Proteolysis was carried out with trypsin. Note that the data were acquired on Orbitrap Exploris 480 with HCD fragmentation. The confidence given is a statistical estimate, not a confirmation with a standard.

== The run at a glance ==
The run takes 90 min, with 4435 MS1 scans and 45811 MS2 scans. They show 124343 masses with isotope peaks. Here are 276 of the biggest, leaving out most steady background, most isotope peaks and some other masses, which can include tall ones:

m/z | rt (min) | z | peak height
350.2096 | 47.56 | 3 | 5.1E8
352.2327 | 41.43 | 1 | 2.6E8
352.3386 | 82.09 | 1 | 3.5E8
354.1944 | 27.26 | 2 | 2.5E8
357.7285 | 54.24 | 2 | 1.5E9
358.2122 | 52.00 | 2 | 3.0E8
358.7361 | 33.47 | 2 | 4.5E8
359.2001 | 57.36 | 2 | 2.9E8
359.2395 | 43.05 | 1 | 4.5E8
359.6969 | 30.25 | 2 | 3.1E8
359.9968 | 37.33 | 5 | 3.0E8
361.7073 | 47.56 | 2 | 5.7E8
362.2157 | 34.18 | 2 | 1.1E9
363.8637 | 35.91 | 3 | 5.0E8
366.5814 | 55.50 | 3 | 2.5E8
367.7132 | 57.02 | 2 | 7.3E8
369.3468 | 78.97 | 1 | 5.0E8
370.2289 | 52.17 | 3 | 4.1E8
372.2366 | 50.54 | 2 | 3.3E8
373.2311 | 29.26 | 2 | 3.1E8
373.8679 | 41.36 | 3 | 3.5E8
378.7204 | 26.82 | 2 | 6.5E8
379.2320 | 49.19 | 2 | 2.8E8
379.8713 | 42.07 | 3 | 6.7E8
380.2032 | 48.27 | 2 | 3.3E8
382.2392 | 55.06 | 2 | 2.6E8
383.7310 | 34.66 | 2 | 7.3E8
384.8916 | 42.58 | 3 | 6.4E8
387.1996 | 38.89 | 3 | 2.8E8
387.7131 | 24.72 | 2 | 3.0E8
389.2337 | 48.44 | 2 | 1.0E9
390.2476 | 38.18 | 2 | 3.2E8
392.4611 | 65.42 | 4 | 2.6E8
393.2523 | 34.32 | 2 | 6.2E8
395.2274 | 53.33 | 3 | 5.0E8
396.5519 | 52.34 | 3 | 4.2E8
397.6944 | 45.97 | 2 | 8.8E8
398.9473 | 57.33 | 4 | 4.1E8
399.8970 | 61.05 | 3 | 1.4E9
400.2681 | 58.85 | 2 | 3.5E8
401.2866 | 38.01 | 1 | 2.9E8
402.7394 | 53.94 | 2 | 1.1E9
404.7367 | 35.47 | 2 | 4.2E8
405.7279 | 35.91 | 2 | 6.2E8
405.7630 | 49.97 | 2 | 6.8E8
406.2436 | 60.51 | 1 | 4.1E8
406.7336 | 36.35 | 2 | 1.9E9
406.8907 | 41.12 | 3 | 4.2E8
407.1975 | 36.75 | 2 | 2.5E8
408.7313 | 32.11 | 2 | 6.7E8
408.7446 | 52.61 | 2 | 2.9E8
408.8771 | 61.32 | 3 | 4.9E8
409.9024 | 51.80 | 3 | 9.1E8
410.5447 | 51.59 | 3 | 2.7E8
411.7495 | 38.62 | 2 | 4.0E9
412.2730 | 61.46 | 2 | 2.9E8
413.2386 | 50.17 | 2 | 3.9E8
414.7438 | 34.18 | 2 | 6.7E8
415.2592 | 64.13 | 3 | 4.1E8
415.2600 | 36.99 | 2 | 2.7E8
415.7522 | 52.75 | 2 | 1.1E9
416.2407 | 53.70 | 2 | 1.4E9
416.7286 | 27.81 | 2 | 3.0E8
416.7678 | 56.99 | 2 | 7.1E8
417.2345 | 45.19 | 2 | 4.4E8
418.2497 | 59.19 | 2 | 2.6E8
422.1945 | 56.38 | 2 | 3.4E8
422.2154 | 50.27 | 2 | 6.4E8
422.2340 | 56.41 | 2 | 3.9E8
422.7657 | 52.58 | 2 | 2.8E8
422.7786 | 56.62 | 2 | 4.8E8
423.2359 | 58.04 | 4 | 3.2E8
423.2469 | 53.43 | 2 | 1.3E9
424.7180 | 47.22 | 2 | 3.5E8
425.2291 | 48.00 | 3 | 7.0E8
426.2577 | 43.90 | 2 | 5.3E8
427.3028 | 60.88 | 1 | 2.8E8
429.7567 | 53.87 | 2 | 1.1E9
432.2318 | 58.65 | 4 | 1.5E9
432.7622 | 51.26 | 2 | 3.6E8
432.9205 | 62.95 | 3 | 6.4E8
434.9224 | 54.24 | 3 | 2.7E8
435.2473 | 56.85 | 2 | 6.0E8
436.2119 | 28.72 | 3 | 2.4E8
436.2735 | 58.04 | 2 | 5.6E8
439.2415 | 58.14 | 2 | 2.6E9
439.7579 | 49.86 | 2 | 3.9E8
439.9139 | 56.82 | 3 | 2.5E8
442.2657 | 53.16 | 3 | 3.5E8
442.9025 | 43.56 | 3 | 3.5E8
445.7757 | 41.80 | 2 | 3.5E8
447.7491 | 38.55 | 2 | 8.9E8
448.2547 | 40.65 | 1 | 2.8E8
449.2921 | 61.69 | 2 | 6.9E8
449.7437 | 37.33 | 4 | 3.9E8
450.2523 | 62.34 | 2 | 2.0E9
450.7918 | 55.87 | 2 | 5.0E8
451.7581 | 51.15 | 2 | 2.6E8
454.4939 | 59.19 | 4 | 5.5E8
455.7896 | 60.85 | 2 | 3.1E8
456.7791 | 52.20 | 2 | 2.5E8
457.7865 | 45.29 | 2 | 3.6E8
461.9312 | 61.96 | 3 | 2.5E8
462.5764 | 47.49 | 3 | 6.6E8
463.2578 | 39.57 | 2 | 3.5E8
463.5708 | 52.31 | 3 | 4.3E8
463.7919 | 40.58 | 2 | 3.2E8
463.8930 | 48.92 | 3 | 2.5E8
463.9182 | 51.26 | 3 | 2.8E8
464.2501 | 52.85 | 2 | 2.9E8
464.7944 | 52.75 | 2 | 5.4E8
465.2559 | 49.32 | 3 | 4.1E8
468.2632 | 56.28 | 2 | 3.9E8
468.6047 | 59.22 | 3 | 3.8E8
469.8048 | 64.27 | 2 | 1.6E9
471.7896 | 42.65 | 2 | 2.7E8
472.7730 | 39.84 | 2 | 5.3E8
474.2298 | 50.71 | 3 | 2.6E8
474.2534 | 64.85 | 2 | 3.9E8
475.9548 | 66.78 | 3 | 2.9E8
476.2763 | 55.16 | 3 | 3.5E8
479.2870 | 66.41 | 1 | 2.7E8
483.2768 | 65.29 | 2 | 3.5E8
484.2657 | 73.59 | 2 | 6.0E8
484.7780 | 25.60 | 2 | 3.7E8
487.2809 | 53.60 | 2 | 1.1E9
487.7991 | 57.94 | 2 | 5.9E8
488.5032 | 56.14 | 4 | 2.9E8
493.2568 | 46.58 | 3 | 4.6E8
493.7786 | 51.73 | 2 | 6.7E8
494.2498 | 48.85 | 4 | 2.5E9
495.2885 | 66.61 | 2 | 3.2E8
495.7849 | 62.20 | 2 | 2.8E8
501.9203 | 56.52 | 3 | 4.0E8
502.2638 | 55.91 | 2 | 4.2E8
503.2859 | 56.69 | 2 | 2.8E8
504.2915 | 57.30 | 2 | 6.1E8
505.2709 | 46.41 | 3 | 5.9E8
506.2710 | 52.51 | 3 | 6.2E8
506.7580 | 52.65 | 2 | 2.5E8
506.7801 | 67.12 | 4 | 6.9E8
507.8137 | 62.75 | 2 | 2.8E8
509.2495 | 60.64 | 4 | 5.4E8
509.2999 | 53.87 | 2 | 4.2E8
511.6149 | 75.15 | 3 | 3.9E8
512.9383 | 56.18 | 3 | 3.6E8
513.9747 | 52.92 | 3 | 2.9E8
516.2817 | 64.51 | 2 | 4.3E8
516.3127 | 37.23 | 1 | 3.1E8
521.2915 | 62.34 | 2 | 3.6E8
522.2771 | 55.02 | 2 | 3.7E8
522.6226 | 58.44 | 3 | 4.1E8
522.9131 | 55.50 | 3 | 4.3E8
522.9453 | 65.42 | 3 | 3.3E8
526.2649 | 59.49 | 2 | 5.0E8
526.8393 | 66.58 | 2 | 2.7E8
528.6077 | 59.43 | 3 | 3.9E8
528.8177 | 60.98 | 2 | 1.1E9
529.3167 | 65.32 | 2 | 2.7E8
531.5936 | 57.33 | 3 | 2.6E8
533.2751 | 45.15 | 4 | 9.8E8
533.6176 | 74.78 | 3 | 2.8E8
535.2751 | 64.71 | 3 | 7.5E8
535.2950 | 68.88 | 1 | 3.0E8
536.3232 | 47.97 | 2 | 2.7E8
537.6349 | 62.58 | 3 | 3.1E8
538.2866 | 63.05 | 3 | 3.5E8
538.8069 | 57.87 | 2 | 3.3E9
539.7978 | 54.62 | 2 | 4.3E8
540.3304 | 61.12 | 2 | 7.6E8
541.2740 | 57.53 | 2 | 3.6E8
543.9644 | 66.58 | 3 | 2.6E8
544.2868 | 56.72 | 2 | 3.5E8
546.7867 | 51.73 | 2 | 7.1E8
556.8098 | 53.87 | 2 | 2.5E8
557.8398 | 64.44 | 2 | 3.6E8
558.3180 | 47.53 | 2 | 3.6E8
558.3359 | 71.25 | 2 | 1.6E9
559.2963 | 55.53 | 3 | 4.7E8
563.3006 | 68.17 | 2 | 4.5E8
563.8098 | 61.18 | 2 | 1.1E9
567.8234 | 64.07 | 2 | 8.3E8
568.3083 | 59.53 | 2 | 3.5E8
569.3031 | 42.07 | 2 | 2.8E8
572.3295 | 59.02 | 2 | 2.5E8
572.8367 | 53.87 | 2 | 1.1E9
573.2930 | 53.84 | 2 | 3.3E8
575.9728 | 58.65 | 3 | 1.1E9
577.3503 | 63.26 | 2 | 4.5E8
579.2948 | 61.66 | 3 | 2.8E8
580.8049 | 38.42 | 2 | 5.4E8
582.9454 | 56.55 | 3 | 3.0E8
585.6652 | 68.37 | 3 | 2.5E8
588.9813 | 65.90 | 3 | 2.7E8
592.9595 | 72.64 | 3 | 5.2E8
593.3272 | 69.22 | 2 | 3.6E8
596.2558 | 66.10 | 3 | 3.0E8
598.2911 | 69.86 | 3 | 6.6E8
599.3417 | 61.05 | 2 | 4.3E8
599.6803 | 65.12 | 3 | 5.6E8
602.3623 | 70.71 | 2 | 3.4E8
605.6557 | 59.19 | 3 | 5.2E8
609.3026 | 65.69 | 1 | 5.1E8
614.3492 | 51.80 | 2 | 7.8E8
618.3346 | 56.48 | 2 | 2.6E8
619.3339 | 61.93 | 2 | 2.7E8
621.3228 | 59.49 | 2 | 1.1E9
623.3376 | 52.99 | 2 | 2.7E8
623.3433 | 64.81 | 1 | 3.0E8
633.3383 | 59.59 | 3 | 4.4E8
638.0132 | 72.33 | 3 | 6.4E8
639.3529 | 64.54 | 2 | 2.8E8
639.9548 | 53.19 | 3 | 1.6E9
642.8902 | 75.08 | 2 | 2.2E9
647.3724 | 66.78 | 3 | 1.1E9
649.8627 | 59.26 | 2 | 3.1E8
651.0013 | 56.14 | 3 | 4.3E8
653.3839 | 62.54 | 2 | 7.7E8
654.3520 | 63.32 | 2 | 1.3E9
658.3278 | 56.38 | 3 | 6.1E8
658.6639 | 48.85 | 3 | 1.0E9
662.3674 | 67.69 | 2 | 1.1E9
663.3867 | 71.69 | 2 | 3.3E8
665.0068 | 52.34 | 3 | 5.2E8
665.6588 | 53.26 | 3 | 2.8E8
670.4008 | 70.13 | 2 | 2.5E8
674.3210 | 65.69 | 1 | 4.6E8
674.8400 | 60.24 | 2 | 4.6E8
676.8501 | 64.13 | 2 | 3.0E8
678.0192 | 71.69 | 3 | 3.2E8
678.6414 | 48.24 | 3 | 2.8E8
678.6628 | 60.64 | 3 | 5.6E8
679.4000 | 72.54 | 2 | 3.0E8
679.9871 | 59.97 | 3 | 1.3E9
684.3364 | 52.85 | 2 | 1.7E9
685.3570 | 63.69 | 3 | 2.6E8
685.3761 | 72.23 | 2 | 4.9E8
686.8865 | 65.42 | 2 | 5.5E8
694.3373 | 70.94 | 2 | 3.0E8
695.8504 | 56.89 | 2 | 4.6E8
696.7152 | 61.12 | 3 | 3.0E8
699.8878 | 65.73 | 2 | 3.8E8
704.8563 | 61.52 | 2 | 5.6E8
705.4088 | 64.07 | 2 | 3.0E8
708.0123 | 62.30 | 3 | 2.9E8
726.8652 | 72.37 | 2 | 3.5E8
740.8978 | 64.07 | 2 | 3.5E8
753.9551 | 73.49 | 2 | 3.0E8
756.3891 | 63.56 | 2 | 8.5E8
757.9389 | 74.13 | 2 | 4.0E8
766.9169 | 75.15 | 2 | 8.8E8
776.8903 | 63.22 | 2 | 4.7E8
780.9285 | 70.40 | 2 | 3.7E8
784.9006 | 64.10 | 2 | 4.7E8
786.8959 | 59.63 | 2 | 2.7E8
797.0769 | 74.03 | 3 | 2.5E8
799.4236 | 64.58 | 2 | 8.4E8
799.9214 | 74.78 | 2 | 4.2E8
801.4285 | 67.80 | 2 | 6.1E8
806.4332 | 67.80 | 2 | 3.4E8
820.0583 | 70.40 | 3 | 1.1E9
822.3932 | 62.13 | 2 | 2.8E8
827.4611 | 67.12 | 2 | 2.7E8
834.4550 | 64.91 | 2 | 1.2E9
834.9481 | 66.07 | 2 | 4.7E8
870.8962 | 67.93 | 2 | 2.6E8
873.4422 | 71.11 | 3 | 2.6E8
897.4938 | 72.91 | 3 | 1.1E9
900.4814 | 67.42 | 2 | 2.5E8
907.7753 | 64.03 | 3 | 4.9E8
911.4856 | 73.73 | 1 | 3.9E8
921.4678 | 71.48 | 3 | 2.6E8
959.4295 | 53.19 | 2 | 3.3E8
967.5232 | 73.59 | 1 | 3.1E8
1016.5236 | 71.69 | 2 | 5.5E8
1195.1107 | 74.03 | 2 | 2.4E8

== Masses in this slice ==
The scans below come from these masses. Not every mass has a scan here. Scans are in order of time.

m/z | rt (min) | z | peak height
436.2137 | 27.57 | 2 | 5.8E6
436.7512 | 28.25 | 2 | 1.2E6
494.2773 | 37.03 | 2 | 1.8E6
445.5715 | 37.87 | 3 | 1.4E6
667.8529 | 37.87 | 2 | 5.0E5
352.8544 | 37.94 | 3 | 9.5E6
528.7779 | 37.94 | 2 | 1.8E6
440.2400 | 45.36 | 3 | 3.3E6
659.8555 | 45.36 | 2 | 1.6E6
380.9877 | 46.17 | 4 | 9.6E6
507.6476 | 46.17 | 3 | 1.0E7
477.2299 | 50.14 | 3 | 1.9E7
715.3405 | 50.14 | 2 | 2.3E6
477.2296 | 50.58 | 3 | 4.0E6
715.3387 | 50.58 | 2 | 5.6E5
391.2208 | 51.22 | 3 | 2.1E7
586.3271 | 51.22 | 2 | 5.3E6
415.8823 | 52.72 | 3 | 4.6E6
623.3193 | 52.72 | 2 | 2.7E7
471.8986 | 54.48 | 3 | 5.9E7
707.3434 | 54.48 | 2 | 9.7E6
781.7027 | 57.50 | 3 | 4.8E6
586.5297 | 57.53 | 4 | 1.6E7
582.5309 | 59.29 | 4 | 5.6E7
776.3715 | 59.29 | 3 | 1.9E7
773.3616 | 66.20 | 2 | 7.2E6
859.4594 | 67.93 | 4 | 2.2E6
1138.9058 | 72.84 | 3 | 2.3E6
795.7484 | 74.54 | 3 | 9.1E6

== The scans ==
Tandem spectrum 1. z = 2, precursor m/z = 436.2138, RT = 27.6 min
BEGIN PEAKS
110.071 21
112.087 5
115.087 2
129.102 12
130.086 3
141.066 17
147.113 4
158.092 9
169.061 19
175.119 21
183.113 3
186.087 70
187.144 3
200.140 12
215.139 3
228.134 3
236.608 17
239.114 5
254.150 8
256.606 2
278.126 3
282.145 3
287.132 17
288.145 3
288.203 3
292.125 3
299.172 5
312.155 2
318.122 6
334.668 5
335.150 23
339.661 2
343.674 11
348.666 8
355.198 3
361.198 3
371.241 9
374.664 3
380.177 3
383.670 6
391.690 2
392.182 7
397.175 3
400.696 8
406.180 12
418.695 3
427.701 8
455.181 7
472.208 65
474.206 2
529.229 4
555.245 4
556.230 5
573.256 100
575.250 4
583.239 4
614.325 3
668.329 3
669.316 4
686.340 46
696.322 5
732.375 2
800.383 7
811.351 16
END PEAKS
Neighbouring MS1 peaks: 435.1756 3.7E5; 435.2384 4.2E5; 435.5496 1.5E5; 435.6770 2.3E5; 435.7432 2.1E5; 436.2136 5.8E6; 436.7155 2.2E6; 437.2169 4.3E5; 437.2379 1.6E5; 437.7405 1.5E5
Identified fragments: 175.119 is y1, 335.150 is y2, 472.208 is y3, 573.256 is y4, 287.132 is y4++, 686.340 is y5, 343.674 is y5++, 800.383 is y6, 400.696 is y6++, 186.087 is b2, 299.172 is b3, 318.122 is y2-NH3, 455.181 is y3-NH3, 555.245 is y4-H2O, 556.230 is y4-NH3, 278.126 is y4-H2O++, 668.329 is y5-H2O, 669.316 is y5-NH3, 334.668 is y5-H2O++, 391.690 is y6-H2O++, 392.182 is y6-NH3++, 169.061 is b2-NH3, 282.145 is b3-NH3, 158.092 is a2, 427.701 is precursor-NH3++, 187.144 is int. LT-CO, 200.140 is int. NL-CO, 215.139 is int. LT, 228.134 is int. NL, 239.114 is int. TH, 110.071 is imm(H), 112.087 is imm(R-NH3)
First choice: ANLTHC[+57.0215]R
Assignment confidence: near certain

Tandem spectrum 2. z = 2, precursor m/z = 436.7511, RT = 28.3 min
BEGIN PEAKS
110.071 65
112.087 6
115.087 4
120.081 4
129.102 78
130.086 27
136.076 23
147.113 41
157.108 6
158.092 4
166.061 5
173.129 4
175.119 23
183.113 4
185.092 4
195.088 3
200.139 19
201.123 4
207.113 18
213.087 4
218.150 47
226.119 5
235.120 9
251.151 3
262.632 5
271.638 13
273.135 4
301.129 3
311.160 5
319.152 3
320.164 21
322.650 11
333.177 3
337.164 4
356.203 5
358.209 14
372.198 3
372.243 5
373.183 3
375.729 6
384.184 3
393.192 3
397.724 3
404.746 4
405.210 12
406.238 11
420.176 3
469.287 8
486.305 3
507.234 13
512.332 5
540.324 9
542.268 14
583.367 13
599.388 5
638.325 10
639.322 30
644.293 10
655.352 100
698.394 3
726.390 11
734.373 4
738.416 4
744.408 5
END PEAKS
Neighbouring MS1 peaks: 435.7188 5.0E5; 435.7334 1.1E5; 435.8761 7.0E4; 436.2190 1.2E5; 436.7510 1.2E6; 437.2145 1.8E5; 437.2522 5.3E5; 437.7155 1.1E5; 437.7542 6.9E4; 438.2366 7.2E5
Identified fragments: 147.113 is y1, 218.150 is y2, 333.177 is y3, 356.203 is b3, 469.287 is b4, 540.324 is b5, 655.352 is b6, 726.390 is b7, 129.102 is y1-H2O, 130.086 is y1-NH3, 200.139 is y2-H2O, 201.123 is y2-NH3, 638.325 is b6-NH3, 512.332 is a5, 698.394 is a7, 112.087 is imm(R-NH3)
First choice: RQALADAK
Assignment confidence: near certain

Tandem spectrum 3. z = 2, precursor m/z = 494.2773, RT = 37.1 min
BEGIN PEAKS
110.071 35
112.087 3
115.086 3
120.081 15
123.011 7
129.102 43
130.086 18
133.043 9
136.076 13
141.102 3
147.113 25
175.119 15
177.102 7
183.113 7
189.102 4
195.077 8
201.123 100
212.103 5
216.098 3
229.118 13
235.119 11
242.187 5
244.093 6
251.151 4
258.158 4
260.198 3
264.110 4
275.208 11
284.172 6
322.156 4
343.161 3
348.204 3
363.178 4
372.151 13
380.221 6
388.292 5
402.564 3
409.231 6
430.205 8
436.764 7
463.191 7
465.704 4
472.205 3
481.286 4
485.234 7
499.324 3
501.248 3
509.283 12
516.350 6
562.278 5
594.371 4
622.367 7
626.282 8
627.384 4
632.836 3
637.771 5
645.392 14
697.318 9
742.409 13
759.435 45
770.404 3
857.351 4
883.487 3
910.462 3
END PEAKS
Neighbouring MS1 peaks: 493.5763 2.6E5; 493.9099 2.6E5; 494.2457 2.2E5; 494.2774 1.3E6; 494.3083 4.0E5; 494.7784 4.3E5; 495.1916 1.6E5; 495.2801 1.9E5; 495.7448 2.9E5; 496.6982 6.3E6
Identified fragments: 147.113 is y1, 275.208 is y2, 388.292 is y3, 516.350 is y4, 645.392 is y5, 759.435 is y6, 380.221 is y6++, 436.764 is y7++, 229.118 is b2, 343.161 is b3, 472.205 is b4, 129.102 is y1-H2O, 130.086 is y1-NH3, 499.324 is y4-NH3, 627.384 is y5-H2O, 742.409 is y6-NH3, 201.123 is a2, 216.098 is int. NE-CO, 242.187 is int. LK, 244.093 is int. NE, 372.151 is int. NEQ, 485.234 is int. LNEQ
First choice: DLNEQLKK
Assignment confidence: near certain

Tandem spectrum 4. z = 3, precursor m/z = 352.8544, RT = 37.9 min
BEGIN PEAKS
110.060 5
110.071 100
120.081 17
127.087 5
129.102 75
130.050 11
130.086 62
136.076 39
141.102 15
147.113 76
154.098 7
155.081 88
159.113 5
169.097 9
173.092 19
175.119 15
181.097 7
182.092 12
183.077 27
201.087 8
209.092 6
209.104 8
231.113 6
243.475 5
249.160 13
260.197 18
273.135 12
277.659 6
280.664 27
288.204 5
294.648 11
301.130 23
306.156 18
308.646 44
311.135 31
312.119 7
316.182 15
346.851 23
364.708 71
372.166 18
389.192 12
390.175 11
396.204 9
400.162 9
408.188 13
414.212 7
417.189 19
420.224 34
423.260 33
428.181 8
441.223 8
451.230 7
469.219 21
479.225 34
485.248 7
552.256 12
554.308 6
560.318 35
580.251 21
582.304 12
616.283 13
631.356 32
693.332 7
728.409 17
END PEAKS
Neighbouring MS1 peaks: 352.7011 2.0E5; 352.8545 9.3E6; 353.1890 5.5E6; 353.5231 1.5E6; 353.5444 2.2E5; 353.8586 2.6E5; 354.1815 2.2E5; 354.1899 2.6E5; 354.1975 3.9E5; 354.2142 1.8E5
Identified fragments: 147.113 is y1, 260.197 is y2, 423.260 is y3, 560.318 is y4, 280.664 is y4++, 631.356 is y5, 316.182 is y5++, 728.409 is y6, 364.708 is y6++, 243.475 is y6+++, 129.102 is y1-H2O, 130.086 is y1-NH3, 420.224 is y7-H2O++, 182.092 is b2-H2O, 183.077 is b2-NH3, 311.135 is b3-H2O, 312.119 is b3-NH3, 408.188 is b4-H2O, 479.225 is b5-H2O, 616.283 is b6-H2O, 308.646 is b6-H2O++, 390.175 is b7-H2O++, 346.851 is precursor-H2O+++, 141.102 is int. PA-CO, 169.097 is int. PA, 173.092 is int. AE-CO, 201.087 is int. AE, 209.104 is int. AH, 273.135 is int. HY-CO, 301.130 is int. HY, 306.156 is int. PAH, 372.166 is int. AHY, 414.212 is int. HYL, 469.219 is int. PAHY, 485.248 is int. AHYL, 582.304 is int. PAHYL, 110.071 is imm(H), 136.076 is imm(Y)
First choice: QAEPAHYLK
Assignment confidence: near certain

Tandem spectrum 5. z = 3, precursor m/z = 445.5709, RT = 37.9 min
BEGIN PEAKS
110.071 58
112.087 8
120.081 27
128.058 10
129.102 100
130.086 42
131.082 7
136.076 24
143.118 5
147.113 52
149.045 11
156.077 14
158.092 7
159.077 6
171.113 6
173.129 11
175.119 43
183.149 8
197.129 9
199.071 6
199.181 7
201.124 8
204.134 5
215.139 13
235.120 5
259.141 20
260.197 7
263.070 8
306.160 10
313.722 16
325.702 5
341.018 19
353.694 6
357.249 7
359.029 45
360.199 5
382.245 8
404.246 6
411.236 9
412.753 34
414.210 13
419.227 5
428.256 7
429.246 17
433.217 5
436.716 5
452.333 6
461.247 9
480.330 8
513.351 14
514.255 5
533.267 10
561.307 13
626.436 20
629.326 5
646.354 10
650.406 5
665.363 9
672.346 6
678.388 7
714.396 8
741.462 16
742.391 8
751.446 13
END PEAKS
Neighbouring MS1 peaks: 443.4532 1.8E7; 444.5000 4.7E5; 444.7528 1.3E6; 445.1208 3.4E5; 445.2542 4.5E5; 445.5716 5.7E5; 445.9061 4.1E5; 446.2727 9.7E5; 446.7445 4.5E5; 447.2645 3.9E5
Identified fragments: 147.113 is y1, 260.197 is y2, 353.694 is y6++, 629.326 is b6, 129.102 is y1-H2O, 130.086 is y1-NH3, 306.160 is b6-H2O++
First choice: KVEGTNPTTM[+15.9949]LK
Assignment confidence: very likely

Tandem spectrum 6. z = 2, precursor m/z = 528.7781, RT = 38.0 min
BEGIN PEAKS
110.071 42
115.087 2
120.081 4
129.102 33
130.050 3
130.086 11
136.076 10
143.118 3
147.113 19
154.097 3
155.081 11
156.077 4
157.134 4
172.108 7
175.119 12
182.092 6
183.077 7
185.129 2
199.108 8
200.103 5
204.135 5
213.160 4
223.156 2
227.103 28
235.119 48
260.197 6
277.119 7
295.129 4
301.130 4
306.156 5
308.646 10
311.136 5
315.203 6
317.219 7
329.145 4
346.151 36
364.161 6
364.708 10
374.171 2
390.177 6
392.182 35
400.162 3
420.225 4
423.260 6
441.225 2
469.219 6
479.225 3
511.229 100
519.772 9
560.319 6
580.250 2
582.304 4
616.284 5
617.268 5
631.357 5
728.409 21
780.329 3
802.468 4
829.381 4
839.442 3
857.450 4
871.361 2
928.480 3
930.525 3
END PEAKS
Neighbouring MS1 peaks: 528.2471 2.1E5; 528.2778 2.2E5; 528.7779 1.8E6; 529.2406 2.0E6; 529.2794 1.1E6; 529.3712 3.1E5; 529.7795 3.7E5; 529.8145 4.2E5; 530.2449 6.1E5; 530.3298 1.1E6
Same neutral mass as scan 4, in a different charge state and at about the same time. Recurring here: scan 4's y1, y2, y3, y4, y5, y6 and y6++.
Identified fragments: 147.113 is y1, 260.197 is y2, 423.260 is y3, 560.319 is y4, 631.357 is y5, 728.409 is y6, 364.708 is y6++, 857.450 is y7, 928.480 is y8, 200.103 is b2, 329.145 is b3, 129.102 is y1-H2O, 130.086 is y1-NH3, 839.442 is y7-H2O, 420.225 is y7-H2O++, 182.092 is b2-H2O, 183.077 is b2-NH3, 311.136 is b3-H2O, 479.225 is b5-H2O, 616.284 is b6-H2O, 617.268 is b6-NH3, 308.646 is b6-H2O++, 780.329 is b7-NH3, 390.177 is b7-H2O++, 172.108 is a2, 519.772 is precursor-H2O++, 306.156 is int. PAH, 469.219 is int. PAHY, 582.304 is int. PAHYL, 110.071 is imm(H), 136.076 is imm(Y)
First choice: QAEPAHYLK
Assignment confidence: near certain

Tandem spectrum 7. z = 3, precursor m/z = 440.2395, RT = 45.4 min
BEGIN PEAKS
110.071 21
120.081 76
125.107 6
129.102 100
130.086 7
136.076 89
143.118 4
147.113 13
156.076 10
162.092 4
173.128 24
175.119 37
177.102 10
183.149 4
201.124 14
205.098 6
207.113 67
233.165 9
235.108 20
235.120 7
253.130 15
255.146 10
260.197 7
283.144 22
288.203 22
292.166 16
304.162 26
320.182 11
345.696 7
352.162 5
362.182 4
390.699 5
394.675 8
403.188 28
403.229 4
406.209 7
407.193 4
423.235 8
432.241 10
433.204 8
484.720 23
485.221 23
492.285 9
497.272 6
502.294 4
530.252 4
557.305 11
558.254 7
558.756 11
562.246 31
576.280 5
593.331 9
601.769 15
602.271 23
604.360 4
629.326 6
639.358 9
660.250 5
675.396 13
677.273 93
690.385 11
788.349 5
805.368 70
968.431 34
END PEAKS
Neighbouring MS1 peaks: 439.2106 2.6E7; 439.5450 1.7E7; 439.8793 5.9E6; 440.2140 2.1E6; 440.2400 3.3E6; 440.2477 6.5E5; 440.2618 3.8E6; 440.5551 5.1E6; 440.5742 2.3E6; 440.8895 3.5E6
Compared with scan 5, the neutral mass is about 15.99 Da lighter. The peaks in common include that scan's b6, y1 and y2. Shifted by that mass, divided by the ion's charge: scan 5's y6++ to 345.696.
Identified fragments: 147.113 is y1, 260.197 is y2, 492.285 is y4, 593.331 is y5, 690.385 is y6, 345.696 is y6++, 629.326 is b6, 129.102 is y1-H2O, 130.086 is y1-NH3, 497.272 is b5-H2O
First choice: KVEGTNPTTMLK
Assignment confidence: very likely
Another precursor seems to contribute: LSFYKDEEER (3+), giving 175.119 is y1, 201.124 is b2, 304.162 is y2, 433.204 is y3, 562.246 is y4, 677.273 is y5, 805.368 is y6, 968.431 is y7

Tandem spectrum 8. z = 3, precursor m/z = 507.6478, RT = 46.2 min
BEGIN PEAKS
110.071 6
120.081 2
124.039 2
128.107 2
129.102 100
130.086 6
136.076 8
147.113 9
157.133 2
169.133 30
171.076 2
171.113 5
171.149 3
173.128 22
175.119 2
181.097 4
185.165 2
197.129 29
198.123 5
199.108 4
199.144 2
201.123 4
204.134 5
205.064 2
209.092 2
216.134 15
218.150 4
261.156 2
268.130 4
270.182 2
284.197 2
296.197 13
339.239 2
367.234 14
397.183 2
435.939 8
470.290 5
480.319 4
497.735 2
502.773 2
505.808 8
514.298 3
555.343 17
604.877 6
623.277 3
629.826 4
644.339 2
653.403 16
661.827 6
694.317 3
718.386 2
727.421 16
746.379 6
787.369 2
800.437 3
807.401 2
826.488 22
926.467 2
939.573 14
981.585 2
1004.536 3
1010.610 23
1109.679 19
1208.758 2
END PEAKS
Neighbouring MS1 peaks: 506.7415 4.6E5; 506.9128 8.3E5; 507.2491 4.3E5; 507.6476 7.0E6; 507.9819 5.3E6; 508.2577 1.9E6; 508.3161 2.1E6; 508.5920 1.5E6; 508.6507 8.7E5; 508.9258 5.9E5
Identified fragments: 147.113 is y1, 204.134 is y2, 514.298 is y5, 727.421 is y7, 826.488 is y8, 939.573 is y9, 470.290 is y9++, 1010.610 is y10, 505.808 is y10++, 1109.679 is y11, 555.343 is y11++, 1208.758 is y12, 604.877 is y12++, 653.403 is y13++, 435.939 is y13+++, 216.134 is b2, 129.102 is y1-H2O, 130.086 is y1-NH3, 198.123 is b2-H2O, 199.108 is b2-NH3, 270.182 is int. VVA, 284.197 is int. VAI, 296.197 is int. PVV, 367.234 is int. PVVA, 480.319 is int. PVVAI
First choice: SKPVVAIVGRPNVGK
Assignment confidence: near certain

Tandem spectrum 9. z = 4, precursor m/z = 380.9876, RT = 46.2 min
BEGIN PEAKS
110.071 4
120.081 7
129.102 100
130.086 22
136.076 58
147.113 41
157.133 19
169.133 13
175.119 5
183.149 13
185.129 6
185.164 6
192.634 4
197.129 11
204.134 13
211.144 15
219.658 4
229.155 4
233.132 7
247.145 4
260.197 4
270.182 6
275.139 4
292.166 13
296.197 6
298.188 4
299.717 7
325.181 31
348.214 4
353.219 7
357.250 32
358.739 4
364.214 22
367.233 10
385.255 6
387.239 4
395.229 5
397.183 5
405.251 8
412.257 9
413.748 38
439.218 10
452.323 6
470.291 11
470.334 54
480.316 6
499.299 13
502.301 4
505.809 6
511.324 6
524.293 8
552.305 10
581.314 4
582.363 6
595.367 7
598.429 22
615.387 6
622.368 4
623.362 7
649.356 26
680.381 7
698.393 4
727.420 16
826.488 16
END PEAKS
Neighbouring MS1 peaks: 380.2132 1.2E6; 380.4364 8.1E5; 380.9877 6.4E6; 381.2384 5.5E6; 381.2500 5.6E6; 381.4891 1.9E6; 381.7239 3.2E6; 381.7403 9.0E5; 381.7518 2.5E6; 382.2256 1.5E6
Same neutral mass as scan 8, in a different charge state and at about the same time. Recurring here: scan 8's y1, y2, y7, y8, y9++ and y10++.
Identified fragments: 147.113 is y1, 204.134 is y2, 727.420 is y7, 364.214 is y7++, 826.488 is y8, 413.748 is y8++, 470.291 is y9++, 505.809 is y10++, 412.257 is b4, 511.324 is b5, 582.363 is b6, 129.102 is y1-H2O, 130.086 is y1-NH3, 395.229 is b4-NH3, 270.182 is int. VVA, 296.197 is int. PVV, 367.233 is int. PVVA, 480.316 is int. PVVAI
First choice: SKPVVAIVGRPNVGK
Assignment confidence: near certain

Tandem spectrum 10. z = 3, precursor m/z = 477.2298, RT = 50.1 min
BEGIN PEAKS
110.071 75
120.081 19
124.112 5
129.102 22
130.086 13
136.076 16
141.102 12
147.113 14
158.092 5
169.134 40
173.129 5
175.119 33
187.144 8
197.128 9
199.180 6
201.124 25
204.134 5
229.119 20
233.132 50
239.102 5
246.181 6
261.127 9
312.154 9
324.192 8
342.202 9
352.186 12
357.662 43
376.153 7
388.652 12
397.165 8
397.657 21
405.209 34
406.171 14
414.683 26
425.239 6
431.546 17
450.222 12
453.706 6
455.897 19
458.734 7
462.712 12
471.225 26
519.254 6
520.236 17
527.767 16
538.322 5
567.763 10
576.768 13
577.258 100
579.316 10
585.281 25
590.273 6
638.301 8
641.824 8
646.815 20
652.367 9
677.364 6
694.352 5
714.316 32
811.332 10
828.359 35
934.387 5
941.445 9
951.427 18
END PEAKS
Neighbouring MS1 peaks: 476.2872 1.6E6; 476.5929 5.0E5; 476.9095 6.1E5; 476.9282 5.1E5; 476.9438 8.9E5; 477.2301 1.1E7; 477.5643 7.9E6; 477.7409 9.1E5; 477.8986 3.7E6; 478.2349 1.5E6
Identified fragments: 175.119 is y1, 405.209 is y3, 520.236 is y4, 577.258 is y5, 714.316 is y6, 357.662 is y6++, 828.359 is y7, 414.683 is y7++, 941.445 is y8, 471.225 is y8++, 527.767 is y9++, 585.281 is y10++, 641.824 is y11++, 261.127 is b2, 376.153 is b3, 158.092 is y1-NH3, 811.332 is y7-NH3, 406.171 is y7-NH3++, 462.712 is y8-NH3++, 519.254 is y9-NH3++, 576.768 is y10-NH3++, 197.128 is b2-CH4SO, 312.154 is b3-CH4SO, 425.239 is b4-CH4SO, 538.322 is b5-CH4SO, 652.367 is b6-CH4SO, 233.132 is a2, 455.897 is precursor-CH4SO+++, 201.124 is int. LD-CO, 229.119 is int. LD, 342.202 is int. LDL, 110.071 is imm(H)
First choice: M[+15.9949]LDLLNHGDTER
Assignment confidence: near certain

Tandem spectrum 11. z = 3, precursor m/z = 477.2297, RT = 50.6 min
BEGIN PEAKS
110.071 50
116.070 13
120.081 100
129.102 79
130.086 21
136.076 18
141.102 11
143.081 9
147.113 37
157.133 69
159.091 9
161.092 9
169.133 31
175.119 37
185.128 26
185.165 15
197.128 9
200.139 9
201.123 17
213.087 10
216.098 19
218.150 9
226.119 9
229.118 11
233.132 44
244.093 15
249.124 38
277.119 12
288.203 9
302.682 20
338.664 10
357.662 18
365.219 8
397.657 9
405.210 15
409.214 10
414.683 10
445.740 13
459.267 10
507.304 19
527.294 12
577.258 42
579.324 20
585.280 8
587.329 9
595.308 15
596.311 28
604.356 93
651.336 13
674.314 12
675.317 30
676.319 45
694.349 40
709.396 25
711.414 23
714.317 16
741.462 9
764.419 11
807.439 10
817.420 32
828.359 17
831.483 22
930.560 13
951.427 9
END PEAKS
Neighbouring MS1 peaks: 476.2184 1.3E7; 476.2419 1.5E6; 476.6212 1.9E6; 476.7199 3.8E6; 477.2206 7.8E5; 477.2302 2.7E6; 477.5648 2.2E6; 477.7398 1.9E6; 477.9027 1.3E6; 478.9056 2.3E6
Same precursor as scan 10. The peaks in common include that scan's y1, y3, y5, y6, y6++, y7, y7++ and y10++.
Identified fragments: 175.119 is y1, 405.210 is y3, 577.258 is y5, 714.317 is y6, 357.662 is y6++, 828.359 is y7, 414.683 is y7++, 585.280 is y10++, 197.128 is b2-CH4SO, 233.132 is a2, 110.071 is imm(H)
First choice: M[+15.9949]LDLLNHGDTER
Assignment confidence: very likely

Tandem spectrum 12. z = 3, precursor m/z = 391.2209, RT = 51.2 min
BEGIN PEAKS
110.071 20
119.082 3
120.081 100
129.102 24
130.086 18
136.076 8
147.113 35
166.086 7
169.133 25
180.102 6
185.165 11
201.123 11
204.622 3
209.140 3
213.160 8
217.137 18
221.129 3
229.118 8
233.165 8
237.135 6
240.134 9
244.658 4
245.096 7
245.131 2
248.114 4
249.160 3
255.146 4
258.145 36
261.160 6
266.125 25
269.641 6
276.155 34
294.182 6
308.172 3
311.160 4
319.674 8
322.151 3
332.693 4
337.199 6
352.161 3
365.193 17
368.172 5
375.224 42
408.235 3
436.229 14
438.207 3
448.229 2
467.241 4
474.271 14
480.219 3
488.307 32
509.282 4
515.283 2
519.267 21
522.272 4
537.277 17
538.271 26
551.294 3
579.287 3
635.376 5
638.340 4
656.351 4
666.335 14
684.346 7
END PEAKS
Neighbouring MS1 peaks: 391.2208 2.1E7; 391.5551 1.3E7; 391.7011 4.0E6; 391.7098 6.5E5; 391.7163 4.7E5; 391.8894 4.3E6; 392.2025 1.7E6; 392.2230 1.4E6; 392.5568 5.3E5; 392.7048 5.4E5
Identified fragments: 147.113 is y1, 276.155 is y2, 375.224 is y3, 488.307 is y4, 244.658 is y4++, 635.376 is y5, 266.125 is b3, 365.193 is b4, 436.229 is b5, 537.277 is b6, 684.346 is b7, 129.102 is y1-H2O, 130.086 is y1-NH3, 258.145 is y2-H2O, 248.114 is b3-H2O, 519.267 is b6-H2O, 666.335 is b7-H2O, 337.199 is a4, 408.235 is a5, 509.282 is a6, 656.351 is a7, 185.165 is int. LV-CO, 201.123 is int. VE-CO, 209.140 is int. HV-CO, 213.160 is int. LV, 229.118 is int. VE, 233.165 is int. FL-CO, 237.135 is int. HV, 261.160 is int. FL, 308.172 is int. AHV, 110.071 is imm(H), 120.081 is imm(F)
First choice: GAHVATFLVEK
Assignment confidence: near certain

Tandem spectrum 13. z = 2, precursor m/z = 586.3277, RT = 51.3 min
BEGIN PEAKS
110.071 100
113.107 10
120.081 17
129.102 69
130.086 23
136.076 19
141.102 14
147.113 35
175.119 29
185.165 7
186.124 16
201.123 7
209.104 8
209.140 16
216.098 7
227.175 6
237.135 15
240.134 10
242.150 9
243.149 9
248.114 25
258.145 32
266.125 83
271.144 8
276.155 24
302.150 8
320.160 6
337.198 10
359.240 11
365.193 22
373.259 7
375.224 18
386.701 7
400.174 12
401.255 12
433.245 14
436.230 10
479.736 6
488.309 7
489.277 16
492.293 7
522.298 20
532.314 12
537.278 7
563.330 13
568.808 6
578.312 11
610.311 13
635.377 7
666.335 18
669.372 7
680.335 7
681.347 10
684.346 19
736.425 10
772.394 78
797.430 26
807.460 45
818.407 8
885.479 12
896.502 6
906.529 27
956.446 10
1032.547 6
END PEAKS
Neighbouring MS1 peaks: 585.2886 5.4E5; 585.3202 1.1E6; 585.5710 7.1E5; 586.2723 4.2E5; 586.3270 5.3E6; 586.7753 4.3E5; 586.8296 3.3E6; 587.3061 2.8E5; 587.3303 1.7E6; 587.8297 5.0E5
Same neutral mass as scan 12, at another charge and at about the same time. Shared peaks include scan 12's b5, b6, b7, y1, y2, y3, y4 and y5.
Identified fragments: 147.113 is y1, 276.155 is y2, 375.224 is y3, 488.309 is y4, 635.377 is y5, 736.425 is y6, 807.460 is y7, 906.529 is y8, 522.298 is y9++, 266.125 is b3, 365.193 is b4, 436.230 is b5, 537.278 is b6, 684.346 is b7, 797.430 is b8, 896.502 is b9, 129.102 is y1-H2O, 130.086 is y1-NH3, 258.145 is y2-H2O, 248.114 is b3-H2O, 666.335 is b7-H2O, 337.198 is a4, 209.104 is int. AH, 209.140 is int. HV-CO, 237.135 is int. HV, 302.150 is int. ATF-H2O, 320.160 is int. ATF, 433.245 is int. ATFL, 110.071 is imm(H), 120.081 is imm(F)
First choice: GAHVATFLVEK
Assignment confidence: near certain

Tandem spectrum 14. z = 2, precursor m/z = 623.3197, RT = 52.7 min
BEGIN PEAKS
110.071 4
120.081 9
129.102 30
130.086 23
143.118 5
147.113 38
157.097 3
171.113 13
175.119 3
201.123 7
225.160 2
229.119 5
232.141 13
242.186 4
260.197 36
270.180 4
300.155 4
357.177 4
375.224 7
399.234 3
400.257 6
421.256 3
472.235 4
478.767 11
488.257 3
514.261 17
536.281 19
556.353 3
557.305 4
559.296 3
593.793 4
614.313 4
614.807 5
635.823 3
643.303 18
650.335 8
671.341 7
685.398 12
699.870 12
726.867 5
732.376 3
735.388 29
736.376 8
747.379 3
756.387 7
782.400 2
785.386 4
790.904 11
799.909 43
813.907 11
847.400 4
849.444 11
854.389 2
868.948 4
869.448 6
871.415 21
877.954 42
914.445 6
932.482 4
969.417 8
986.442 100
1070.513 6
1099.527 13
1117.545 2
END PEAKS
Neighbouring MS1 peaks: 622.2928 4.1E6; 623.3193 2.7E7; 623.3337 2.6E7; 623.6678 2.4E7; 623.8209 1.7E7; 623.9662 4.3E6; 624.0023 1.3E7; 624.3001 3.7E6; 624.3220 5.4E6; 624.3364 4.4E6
Identified fragments: 147.113 is y1, 260.197 is y2, 375.224 is y3, 732.376 is y6, 847.400 is y7, 399.234 is b3, 514.261 is b4, 643.303 is b5, 756.387 is b6, 871.415 is b7, 986.442 is b8, 1099.527 is b9, 129.102 is y1-H2O, 130.086 is y1-NH3, 242.186 is y2-H2O, 472.235 is y4-H2O, 854.389 is b7-NH3, 969.417 is b8-NH3, 614.313 is precursor-H2O++, 614.807 is precursor-NH3++, 201.123 is int. LD-CO, 229.119 is int. LD
First choice: RLEDELDDLK
Assignment confidence: near certain
Another precursor seems to contribute: LGVEAVLDDRDERPGVK (3+), giving 171.113 is b2, 270.180 is b3, 400.257 is y4, 556.353 is y5, 685.398 is y6

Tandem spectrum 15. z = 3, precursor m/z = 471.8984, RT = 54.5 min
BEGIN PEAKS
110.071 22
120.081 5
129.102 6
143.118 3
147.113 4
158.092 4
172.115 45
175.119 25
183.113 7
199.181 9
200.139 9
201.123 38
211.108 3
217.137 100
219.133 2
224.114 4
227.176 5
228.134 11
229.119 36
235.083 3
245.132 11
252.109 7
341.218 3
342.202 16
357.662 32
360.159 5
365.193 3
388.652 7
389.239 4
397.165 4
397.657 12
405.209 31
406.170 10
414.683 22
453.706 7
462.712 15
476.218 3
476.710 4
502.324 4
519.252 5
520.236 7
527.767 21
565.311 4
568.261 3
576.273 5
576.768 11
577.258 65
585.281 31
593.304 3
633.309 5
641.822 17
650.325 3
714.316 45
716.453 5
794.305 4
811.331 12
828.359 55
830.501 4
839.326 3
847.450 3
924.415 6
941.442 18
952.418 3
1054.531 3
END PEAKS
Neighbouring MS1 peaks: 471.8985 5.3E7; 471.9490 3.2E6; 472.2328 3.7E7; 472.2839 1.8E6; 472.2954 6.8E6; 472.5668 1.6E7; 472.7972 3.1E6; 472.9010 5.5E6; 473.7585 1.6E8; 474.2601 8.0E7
Relative to scan 11, the neutral mass is about 15.99 Da lighter. Shared peaks include scan 11's y1, y3, y5, y6, y6++, y7, y7++ and y10++.
Identified fragments: 175.119 is y1, 405.209 is y3, 520.236 is y4, 577.258 is y5, 714.316 is y6, 357.662 is y6++, 828.359 is y7, 414.683 is y7++, 941.442 is y8, 1054.531 is y9, 527.767 is y9++, 585.281 is y10++, 641.822 is y11++, 245.132 is b2, 360.159 is b3, 158.092 is y1-NH3, 252.109 is y4-NH3++, 811.331 is y7-NH3, 406.170 is y7-NH3++, 924.415 is y8-NH3, 462.712 is y8-NH3++, 519.252 is y9-NH3++, 576.273 is y10-H2O++, 576.768 is y10-NH3++, 633.309 is y11-NH3++, 217.137 is a2, 199.181 is int. LL-CO, 200.139 is int. LN-CO, 201.123 is int. LD-CO, 227.176 is int. LL, 228.134 is int. LN, 229.119 is int. LD, 341.218 is int. LLN, 342.202 is int. LDL, 365.193 is int. LNH, 110.071 is imm(H)
First choice: MLDLLNHGDTER
Assignment confidence: near certain

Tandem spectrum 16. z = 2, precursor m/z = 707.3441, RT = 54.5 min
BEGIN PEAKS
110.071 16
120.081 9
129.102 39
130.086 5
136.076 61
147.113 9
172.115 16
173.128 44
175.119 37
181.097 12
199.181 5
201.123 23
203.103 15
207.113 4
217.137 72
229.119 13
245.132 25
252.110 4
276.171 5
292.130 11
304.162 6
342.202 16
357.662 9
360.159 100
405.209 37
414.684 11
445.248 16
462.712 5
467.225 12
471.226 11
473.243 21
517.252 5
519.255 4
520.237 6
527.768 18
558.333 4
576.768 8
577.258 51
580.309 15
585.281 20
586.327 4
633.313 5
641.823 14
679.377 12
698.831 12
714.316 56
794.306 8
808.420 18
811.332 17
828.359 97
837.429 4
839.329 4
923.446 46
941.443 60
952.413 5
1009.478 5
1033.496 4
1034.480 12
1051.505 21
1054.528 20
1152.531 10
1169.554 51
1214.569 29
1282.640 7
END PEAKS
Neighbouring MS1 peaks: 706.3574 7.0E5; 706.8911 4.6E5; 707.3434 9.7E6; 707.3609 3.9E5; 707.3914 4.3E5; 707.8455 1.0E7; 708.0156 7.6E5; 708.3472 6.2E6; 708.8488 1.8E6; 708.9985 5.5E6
Same neutral mass as scan 15, in a different charge state and at about the same time. The peaks in common include that scan's y6++, y7, y7++, y8, y9, y9++, y10++ and y11++.
Identified fragments: 175.119 is y1, 304.162 is y2, 405.209 is y3, 520.237 is y4, 577.258 is y5, 714.316 is y6, 357.662 is y6++, 828.359 is y7, 414.684 is y7++, 941.443 is y8, 471.226 is y8++, 1054.528 is y9, 527.768 is y9++, 1169.554 is y10, 585.281 is y10++, 1282.640 is y11, 641.823 is y11++, 245.132 is b2, 360.159 is b3, 473.243 is b4, 586.327 is b5, 837.429 is b7, 1009.478 is b9, 811.332 is y7-NH3, 462.712 is y8-NH3++, 519.255 is y9-NH3++, 1152.531 is y10-NH3, 576.768 is y10-NH3++, 633.313 is y11-NH3++, 217.137 is a2, 445.248 is a4, 558.333 is a5, 698.831 is precursor-NH3++, 201.123 is int. LD-CO, 229.119 is int. LD, 252.110 is int. NH, 342.202 is int. LDL, 110.071 is imm(H)
First choice: MLDLLNHGDTER
Assignment confidence: near certain

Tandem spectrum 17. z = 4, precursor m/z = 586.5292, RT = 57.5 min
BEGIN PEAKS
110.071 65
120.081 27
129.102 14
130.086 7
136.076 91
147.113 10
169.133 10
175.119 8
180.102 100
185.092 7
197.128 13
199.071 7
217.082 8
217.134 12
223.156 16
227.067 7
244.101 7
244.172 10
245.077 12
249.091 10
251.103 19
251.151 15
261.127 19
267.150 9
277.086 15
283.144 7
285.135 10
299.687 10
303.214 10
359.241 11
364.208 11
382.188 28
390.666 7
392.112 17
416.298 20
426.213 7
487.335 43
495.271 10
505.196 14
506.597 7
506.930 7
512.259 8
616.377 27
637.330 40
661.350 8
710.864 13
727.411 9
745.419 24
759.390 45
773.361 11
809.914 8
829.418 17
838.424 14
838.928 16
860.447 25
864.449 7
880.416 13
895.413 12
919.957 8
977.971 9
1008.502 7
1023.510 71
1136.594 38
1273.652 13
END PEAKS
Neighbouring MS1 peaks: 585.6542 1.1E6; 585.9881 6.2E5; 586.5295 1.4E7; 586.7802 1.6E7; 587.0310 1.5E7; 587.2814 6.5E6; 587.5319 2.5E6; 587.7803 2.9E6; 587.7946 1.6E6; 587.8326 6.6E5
Identified fragments: 147.113 is y1, 303.214 is y2, 416.298 is y3, 487.335 is y4, 244.172 is y4++, 616.377 is y5, 745.419 is y6, 860.447 is y7, 1023.510 is y8, 512.259 is y8++, 1136.594 is y9, 1273.652 is y10, 637.330 is y10++, 710.864 is y11++, 759.390 is y12++, 506.597 is y12+++, 809.914 is y13++, 838.424 is y14++, 919.957 is y15++, 261.127 is b2, 505.196 is b4, 129.102 is y1-H2O, 130.086 is y1-NH3, 299.687 is y5-H2O++, 727.411 is y6-H2O, 364.208 is y6-H2O++, 829.418 is y14-H2O++, 197.128 is b2-CH4SO, 217.082 is int. ED-CO, 223.156 is int. HI-CO, 227.067 is int. ED-H2O, 245.077 is int. ED, 249.091 is int. M[+15.9949]E-CO, 251.151 is int. HI, 277.086 is int. M[+15.9949]E, 285.135 is int. FH, 382.188 is int. PFH, 392.112 is int. M[+15.9949]ED, 495.271 is int. PFHI, 773.361 is int. PFHIYD, 110.071 is imm(H), 120.081 is imm(F), 136.076 is imm(Y), 506.930 is y12+++ 13C, 838.928 is y14++ 13C
First choice: IM[+15.9949]EDYGTPFHIYDEEAIRK
Assignment confidence: near certain

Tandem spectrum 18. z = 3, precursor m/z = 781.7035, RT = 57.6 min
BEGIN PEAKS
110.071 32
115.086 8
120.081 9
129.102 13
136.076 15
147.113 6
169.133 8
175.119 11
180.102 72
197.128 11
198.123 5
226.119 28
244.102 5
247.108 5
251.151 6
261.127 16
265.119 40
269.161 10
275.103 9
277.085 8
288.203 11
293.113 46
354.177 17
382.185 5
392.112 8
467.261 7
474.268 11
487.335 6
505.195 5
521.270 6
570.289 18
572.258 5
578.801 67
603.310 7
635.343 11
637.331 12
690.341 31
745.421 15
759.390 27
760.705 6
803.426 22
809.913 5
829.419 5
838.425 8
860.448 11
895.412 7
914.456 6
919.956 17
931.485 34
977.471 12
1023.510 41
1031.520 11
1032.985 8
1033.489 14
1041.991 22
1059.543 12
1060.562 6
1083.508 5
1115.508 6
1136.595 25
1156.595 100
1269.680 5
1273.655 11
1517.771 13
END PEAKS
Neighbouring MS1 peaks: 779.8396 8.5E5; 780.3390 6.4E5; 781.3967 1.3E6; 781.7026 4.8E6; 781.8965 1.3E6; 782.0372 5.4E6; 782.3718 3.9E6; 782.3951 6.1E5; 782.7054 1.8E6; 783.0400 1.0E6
Same neutral mass as scan 17, in a different charge state and at about the same time. The peaks in common include that scan's y8, y9, y10, y10++, y12++, y13++, y14++ and y15++.
Identified fragments: 147.113 is y1, 487.335 is y4, 745.421 is y6, 860.448 is y7, 1023.510 is y8, 1136.595 is y9, 1273.655 is y10, 637.331 is y10++, 1517.771 is y12, 759.390 is y12++, 809.913 is y13++, 838.425 is y14++, 919.956 is y15++, 977.471 is y16++, 1041.991 is y17++, 1115.508 is y18++, 261.127 is b2, 505.195 is b4, 129.102 is y1-H2O, 829.419 is y14-H2O++, 1032.985 is y17-H2O++, 1083.508 is y18-CH4SO++, 197.128 is b2-CH4SO, 382.185 is int. PFH, 392.112 is int. M[+15.9949]ED, 110.071 is imm(H), 120.081 is imm(F), 136.076 is imm(Y), 1033.489 is y17-H2O++ 13C
First choice: IM[+15.9949]EDYGTPFHIYDEEAIRK
Assignment confidence: near certain

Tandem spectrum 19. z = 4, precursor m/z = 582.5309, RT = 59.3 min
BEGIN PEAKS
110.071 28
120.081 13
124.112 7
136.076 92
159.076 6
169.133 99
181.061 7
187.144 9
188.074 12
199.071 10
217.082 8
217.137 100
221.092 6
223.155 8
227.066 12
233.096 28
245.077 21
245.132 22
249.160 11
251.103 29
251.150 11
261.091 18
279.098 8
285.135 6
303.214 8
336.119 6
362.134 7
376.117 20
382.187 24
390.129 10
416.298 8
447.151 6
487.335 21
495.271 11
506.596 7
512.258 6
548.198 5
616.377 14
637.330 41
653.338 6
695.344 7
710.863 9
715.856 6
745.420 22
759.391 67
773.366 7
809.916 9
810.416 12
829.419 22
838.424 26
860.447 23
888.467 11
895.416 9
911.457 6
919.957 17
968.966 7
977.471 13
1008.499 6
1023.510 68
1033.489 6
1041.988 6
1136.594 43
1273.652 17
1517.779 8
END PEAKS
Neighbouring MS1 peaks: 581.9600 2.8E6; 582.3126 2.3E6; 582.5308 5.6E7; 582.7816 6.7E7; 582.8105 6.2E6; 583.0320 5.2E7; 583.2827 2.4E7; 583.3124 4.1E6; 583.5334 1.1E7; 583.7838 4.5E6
Compared with scan 17, the neutral mass is about 15.99 Da lighter. Recurring here: that scan's y10, y10++, y11++, y12++, y12+++, y13++, y14++ and y15++. Moved by the same mass: scan 17's b2 to 245.132.
Identified fragments: 303.214 is y2, 416.298 is y3, 487.335 is y4, 616.377 is y5, 745.420 is y6, 860.447 is y7, 1023.510 is y8, 512.258 is y8++, 1136.594 is y9, 1273.652 is y10, 637.330 is y10++, 710.863 is y11++, 1517.779 is y12, 759.391 is y12++, 506.596 is y12+++, 809.916 is y13++, 838.424 is y14++, 919.957 is y15++, 977.471 is y16++, 1041.988 is y17++, 245.132 is b2, 829.419 is y14-H2O++, 968.966 is y16-NH3++, 217.137 is a2, 159.076 is int. GT, 217.082 is int. ED-CO, 221.092 is int. YG, 223.155 is int. HI-CO, 227.066 is int. ED-H2O, 233.096 is int. ME-CO, 245.077 is int. ED, 251.103 is int. DY-CO, 251.150 is int. HI, 261.091 is int. ME, 279.098 is int. DY, 285.135 is int. FH, 336.119 is int. DYG, 376.117 is int. MED, 382.187 is int. PFH, 495.271 is int. PFHI, 773.366 is int. PFHIYD, 110.071 is imm(H), 120.081 is imm(F), 136.076 is imm(Y), 810.416 is y13++ 13C
First choice: IMEDYGTPFHIYDEEAIRK
Assignment confidence: near certain

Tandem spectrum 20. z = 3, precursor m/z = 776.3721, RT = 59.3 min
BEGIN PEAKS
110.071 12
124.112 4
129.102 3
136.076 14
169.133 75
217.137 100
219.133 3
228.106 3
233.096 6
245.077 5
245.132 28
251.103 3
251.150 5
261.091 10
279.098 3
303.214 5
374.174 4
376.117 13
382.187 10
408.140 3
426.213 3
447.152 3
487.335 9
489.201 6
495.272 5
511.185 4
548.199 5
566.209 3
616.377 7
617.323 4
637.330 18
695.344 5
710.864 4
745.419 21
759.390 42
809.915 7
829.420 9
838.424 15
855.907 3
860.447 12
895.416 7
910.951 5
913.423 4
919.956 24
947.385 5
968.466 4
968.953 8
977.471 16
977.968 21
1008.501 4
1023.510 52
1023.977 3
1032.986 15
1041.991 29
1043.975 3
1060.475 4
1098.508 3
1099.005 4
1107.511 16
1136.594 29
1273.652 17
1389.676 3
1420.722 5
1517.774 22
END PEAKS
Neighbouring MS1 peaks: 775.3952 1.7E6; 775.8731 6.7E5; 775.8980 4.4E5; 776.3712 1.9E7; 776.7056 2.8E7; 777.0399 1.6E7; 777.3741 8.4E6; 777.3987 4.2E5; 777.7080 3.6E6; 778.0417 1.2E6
The same neutral mass as scan 19, at another charge and at about the same time. The peaks in common include that scan's y11++, y12, y12++, y13++, y14++, y15++, y16++ and y17++.
Identified fragments: 303.214 is y2, 487.335 is y4, 616.377 is y5, 745.419 is y6, 860.447 is y7, 1023.510 is y8, 1136.594 is y9, 1273.652 is y10, 637.330 is y10++, 1420.722 is y11, 710.864 is y11++, 1517.774 is y12, 759.390 is y12++, 809.915 is y13++, 838.424 is y14++, 919.956 is y15++, 977.471 is y16++, 1041.991 is y17++, 1107.511 is y18++, 245.132 is b2, 374.174 is b3, 489.201 is b4, 129.102 is y1-H2O, 829.420 is y14-H2O++, 910.951 is y15-H2O++, 968.466 is y16-H2O++, 968.953 is y16-NH3++, 1032.986 is y17-H2O++, 1098.508 is y18-H2O++, 1099.005 is y18-NH3++, 217.137 is a2, 233.096 is int. ME-CO, 245.077 is int. ED, 251.103 is int. DY-CO, 251.150 is int. HI, 261.091 is int. ME, 279.098 is int. DY, 376.117 is int. MED, 382.187 is int. PFH, 408.140 is int. EDY, 495.272 is int. PFHI, 110.071 is imm(H), 136.076 is imm(Y), 977.968 is y16++ 13C
First choice: IMEDYGTPFHIYDEEAIRK
Assignment confidence: near certain

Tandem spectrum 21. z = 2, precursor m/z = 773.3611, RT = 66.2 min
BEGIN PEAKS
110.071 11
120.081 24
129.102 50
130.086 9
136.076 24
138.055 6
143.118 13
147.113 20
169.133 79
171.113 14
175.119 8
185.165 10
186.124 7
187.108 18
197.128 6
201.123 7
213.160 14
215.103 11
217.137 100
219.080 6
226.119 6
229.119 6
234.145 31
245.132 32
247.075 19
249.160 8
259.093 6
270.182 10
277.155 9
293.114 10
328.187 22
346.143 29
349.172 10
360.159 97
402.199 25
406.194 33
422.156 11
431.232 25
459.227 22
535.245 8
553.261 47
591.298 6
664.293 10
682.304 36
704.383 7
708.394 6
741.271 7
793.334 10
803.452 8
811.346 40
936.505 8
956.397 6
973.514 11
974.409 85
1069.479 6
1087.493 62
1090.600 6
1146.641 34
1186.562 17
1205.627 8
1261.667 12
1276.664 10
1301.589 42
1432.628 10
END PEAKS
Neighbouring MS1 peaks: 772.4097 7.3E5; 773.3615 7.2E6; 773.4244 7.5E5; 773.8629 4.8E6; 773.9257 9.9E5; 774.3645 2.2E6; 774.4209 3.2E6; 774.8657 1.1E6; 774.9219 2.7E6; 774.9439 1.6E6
Identified fragments: 147.113 is y1, 234.145 is y2, 349.172 is y3, 406.194 is y4, 553.261 is y5, 682.304 is y6, 811.346 is y7, 974.409 is y8, 1087.493 is y9, 1186.562 is y10, 1301.589 is y11, 1432.628 is y12, 245.132 is b2, 360.159 is b3, 459.227 is b4, 129.102 is y1-H2O, 130.086 is y1-NH3, 664.293 is y6-H2O, 793.334 is y7-H2O, 956.397 is y8-H2O, 1069.479 is y9-H2O, 217.137 is a2, 431.232 is a4, 185.165 is int. VL-CO, 187.108 is int. DV-CO, 213.160 is int. VL, 215.103 is int. DV, 219.080 is int. MD-CO, 247.075 is int. MD, 249.160 is int. LY-CO, 259.093 is int. EE, 277.155 is int. LY, 293.114 is int. YE, 328.187 is int. DVL, 346.143 is int. MDV, 422.156 is int. YEE, 120.081 is imm(F), 136.076 is imm(Y)
First choice: IMDVLYEEFGDSK
Assignment confidence: near certain

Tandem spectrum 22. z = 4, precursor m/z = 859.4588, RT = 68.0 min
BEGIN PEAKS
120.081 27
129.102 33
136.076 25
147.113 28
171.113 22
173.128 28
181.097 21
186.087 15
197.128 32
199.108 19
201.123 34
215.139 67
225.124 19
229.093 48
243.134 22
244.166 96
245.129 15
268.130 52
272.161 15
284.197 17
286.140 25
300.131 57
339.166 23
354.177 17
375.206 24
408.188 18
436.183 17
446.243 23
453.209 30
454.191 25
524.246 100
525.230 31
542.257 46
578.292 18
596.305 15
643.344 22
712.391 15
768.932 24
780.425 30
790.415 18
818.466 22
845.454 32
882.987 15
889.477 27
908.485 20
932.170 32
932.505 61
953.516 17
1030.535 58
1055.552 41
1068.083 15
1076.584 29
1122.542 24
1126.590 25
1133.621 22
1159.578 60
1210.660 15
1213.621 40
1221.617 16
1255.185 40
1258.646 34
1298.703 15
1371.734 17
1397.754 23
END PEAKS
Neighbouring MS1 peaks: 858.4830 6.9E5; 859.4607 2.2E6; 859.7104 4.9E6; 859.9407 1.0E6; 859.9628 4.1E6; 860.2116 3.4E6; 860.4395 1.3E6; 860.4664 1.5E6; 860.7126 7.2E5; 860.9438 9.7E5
Identified fragments: 147.113 is y1, 244.166 is y2, 375.206 is y3, 446.243 is y4, 845.454 is y8, 1030.535 is y10, 1159.578 is y11, 1258.646 is y12, 1371.734 is y13, 790.415 is y15++, 953.516 is y18++, 1076.584 is y20++, 1255.185 is y23++, 1298.703 is y24++, 1397.754 is y26++, 932.170 is y26+++, 243.134 is b2, 542.257 is b5, 129.102 is y1-H2O, 643.344 is y6-NH3, 225.124 is b2-H2O, 339.166 is b3-H2O, 453.209 is b4-H2O, 454.191 is b4-NH3, 524.246 is b5-H2O, 525.230 is b5-NH3, 215.139 is a2, 171.113 is int. AV, 181.097 is int. PT-H2O, 186.087 is int. NA, 197.128 is int. VP, 199.108 is int. PT, 229.093 is int. NN, 245.129 is int. PF, 268.130 is int. PTS-H2O, 284.197 is int. ALV, 286.140 is int. PTS, 300.131 is int. NNA, 120.081 is imm(F), 932.505 is y26+++ 13C
First choice: ELNNAVPTSPFLFVKPTHALVEGQGQTIAMPK
Assignment confidence: near certain

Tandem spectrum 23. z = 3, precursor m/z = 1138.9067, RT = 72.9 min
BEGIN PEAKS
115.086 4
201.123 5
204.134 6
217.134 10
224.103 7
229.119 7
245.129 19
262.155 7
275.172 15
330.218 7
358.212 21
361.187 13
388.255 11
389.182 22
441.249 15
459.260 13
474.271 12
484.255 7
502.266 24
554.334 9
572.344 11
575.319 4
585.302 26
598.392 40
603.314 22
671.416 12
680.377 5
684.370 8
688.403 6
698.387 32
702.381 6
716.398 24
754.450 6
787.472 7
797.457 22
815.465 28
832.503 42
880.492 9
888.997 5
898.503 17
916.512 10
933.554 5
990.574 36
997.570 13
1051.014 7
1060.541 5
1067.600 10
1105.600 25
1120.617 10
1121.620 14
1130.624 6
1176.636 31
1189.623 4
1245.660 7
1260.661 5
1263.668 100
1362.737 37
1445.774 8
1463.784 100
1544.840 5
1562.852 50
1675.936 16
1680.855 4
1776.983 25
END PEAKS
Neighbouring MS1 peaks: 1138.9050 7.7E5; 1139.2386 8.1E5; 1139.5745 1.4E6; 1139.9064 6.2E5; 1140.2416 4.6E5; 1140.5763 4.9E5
Identified fragments: 1051.014 is y19++, 229.119 is b2, 201.123 is a2
First choice: VELSGVSTTNVNLPFITMTGEGPAHLDMNITR
Assignment confidence: toss-up

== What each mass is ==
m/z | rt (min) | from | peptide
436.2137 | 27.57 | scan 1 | ANLTHC[+57.0215]R
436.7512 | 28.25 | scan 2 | RQALADAK
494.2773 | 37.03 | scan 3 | DLNEQLKK
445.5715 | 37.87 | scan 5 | KVEGTNPTTM[+15.9949]LK
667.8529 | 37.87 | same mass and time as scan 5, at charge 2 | KVEGTNPTTM[+15.9949]LK
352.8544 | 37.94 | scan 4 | QAEPAHYLK
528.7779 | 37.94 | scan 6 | QAEPAHYLK
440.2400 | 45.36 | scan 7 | KVEGTNPTTMLK
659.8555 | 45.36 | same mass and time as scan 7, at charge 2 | KVEGTNPTTMLK
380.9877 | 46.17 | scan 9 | SKPVVAIVGRPNVGK
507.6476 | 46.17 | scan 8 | SKPVVAIVGRPNVGK
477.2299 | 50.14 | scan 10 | M[+15.9949]LDLLNHGDTER
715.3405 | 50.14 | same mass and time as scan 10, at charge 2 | M[+15.9949]LDLLNHGDTER
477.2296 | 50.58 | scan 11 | M[+15.9949]LDLLNHGDTER
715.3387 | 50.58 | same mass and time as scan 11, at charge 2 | M[+15.9949]LDLLNHGDTER
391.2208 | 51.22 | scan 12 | GAHVATFLVEK
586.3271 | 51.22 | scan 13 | GAHVATFLVEK
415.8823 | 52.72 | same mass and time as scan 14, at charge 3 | RLEDELDDLK
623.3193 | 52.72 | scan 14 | RLEDELDDLK
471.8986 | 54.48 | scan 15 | MLDLLNHGDTER
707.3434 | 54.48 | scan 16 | MLDLLNHGDTER
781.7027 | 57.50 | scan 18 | IM[+15.9949]EDYGTPFHIYDEEAIRK
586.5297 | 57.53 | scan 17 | IM[+15.9949]EDYGTPFHIYDEEAIRK
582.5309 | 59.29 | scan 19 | IMEDYGTPFHIYDEEAIRK
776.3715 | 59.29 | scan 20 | IMEDYGTPFHIYDEEAIRK
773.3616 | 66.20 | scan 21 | IMDVLYEEFGDSK
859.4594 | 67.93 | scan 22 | ELNNAVPTSPFLFVKPTHALVEGQGQTIAMPK
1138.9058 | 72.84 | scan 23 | VELSGVSTTNVNLPFITMTGEGPAHLDMNITR (uncertain)
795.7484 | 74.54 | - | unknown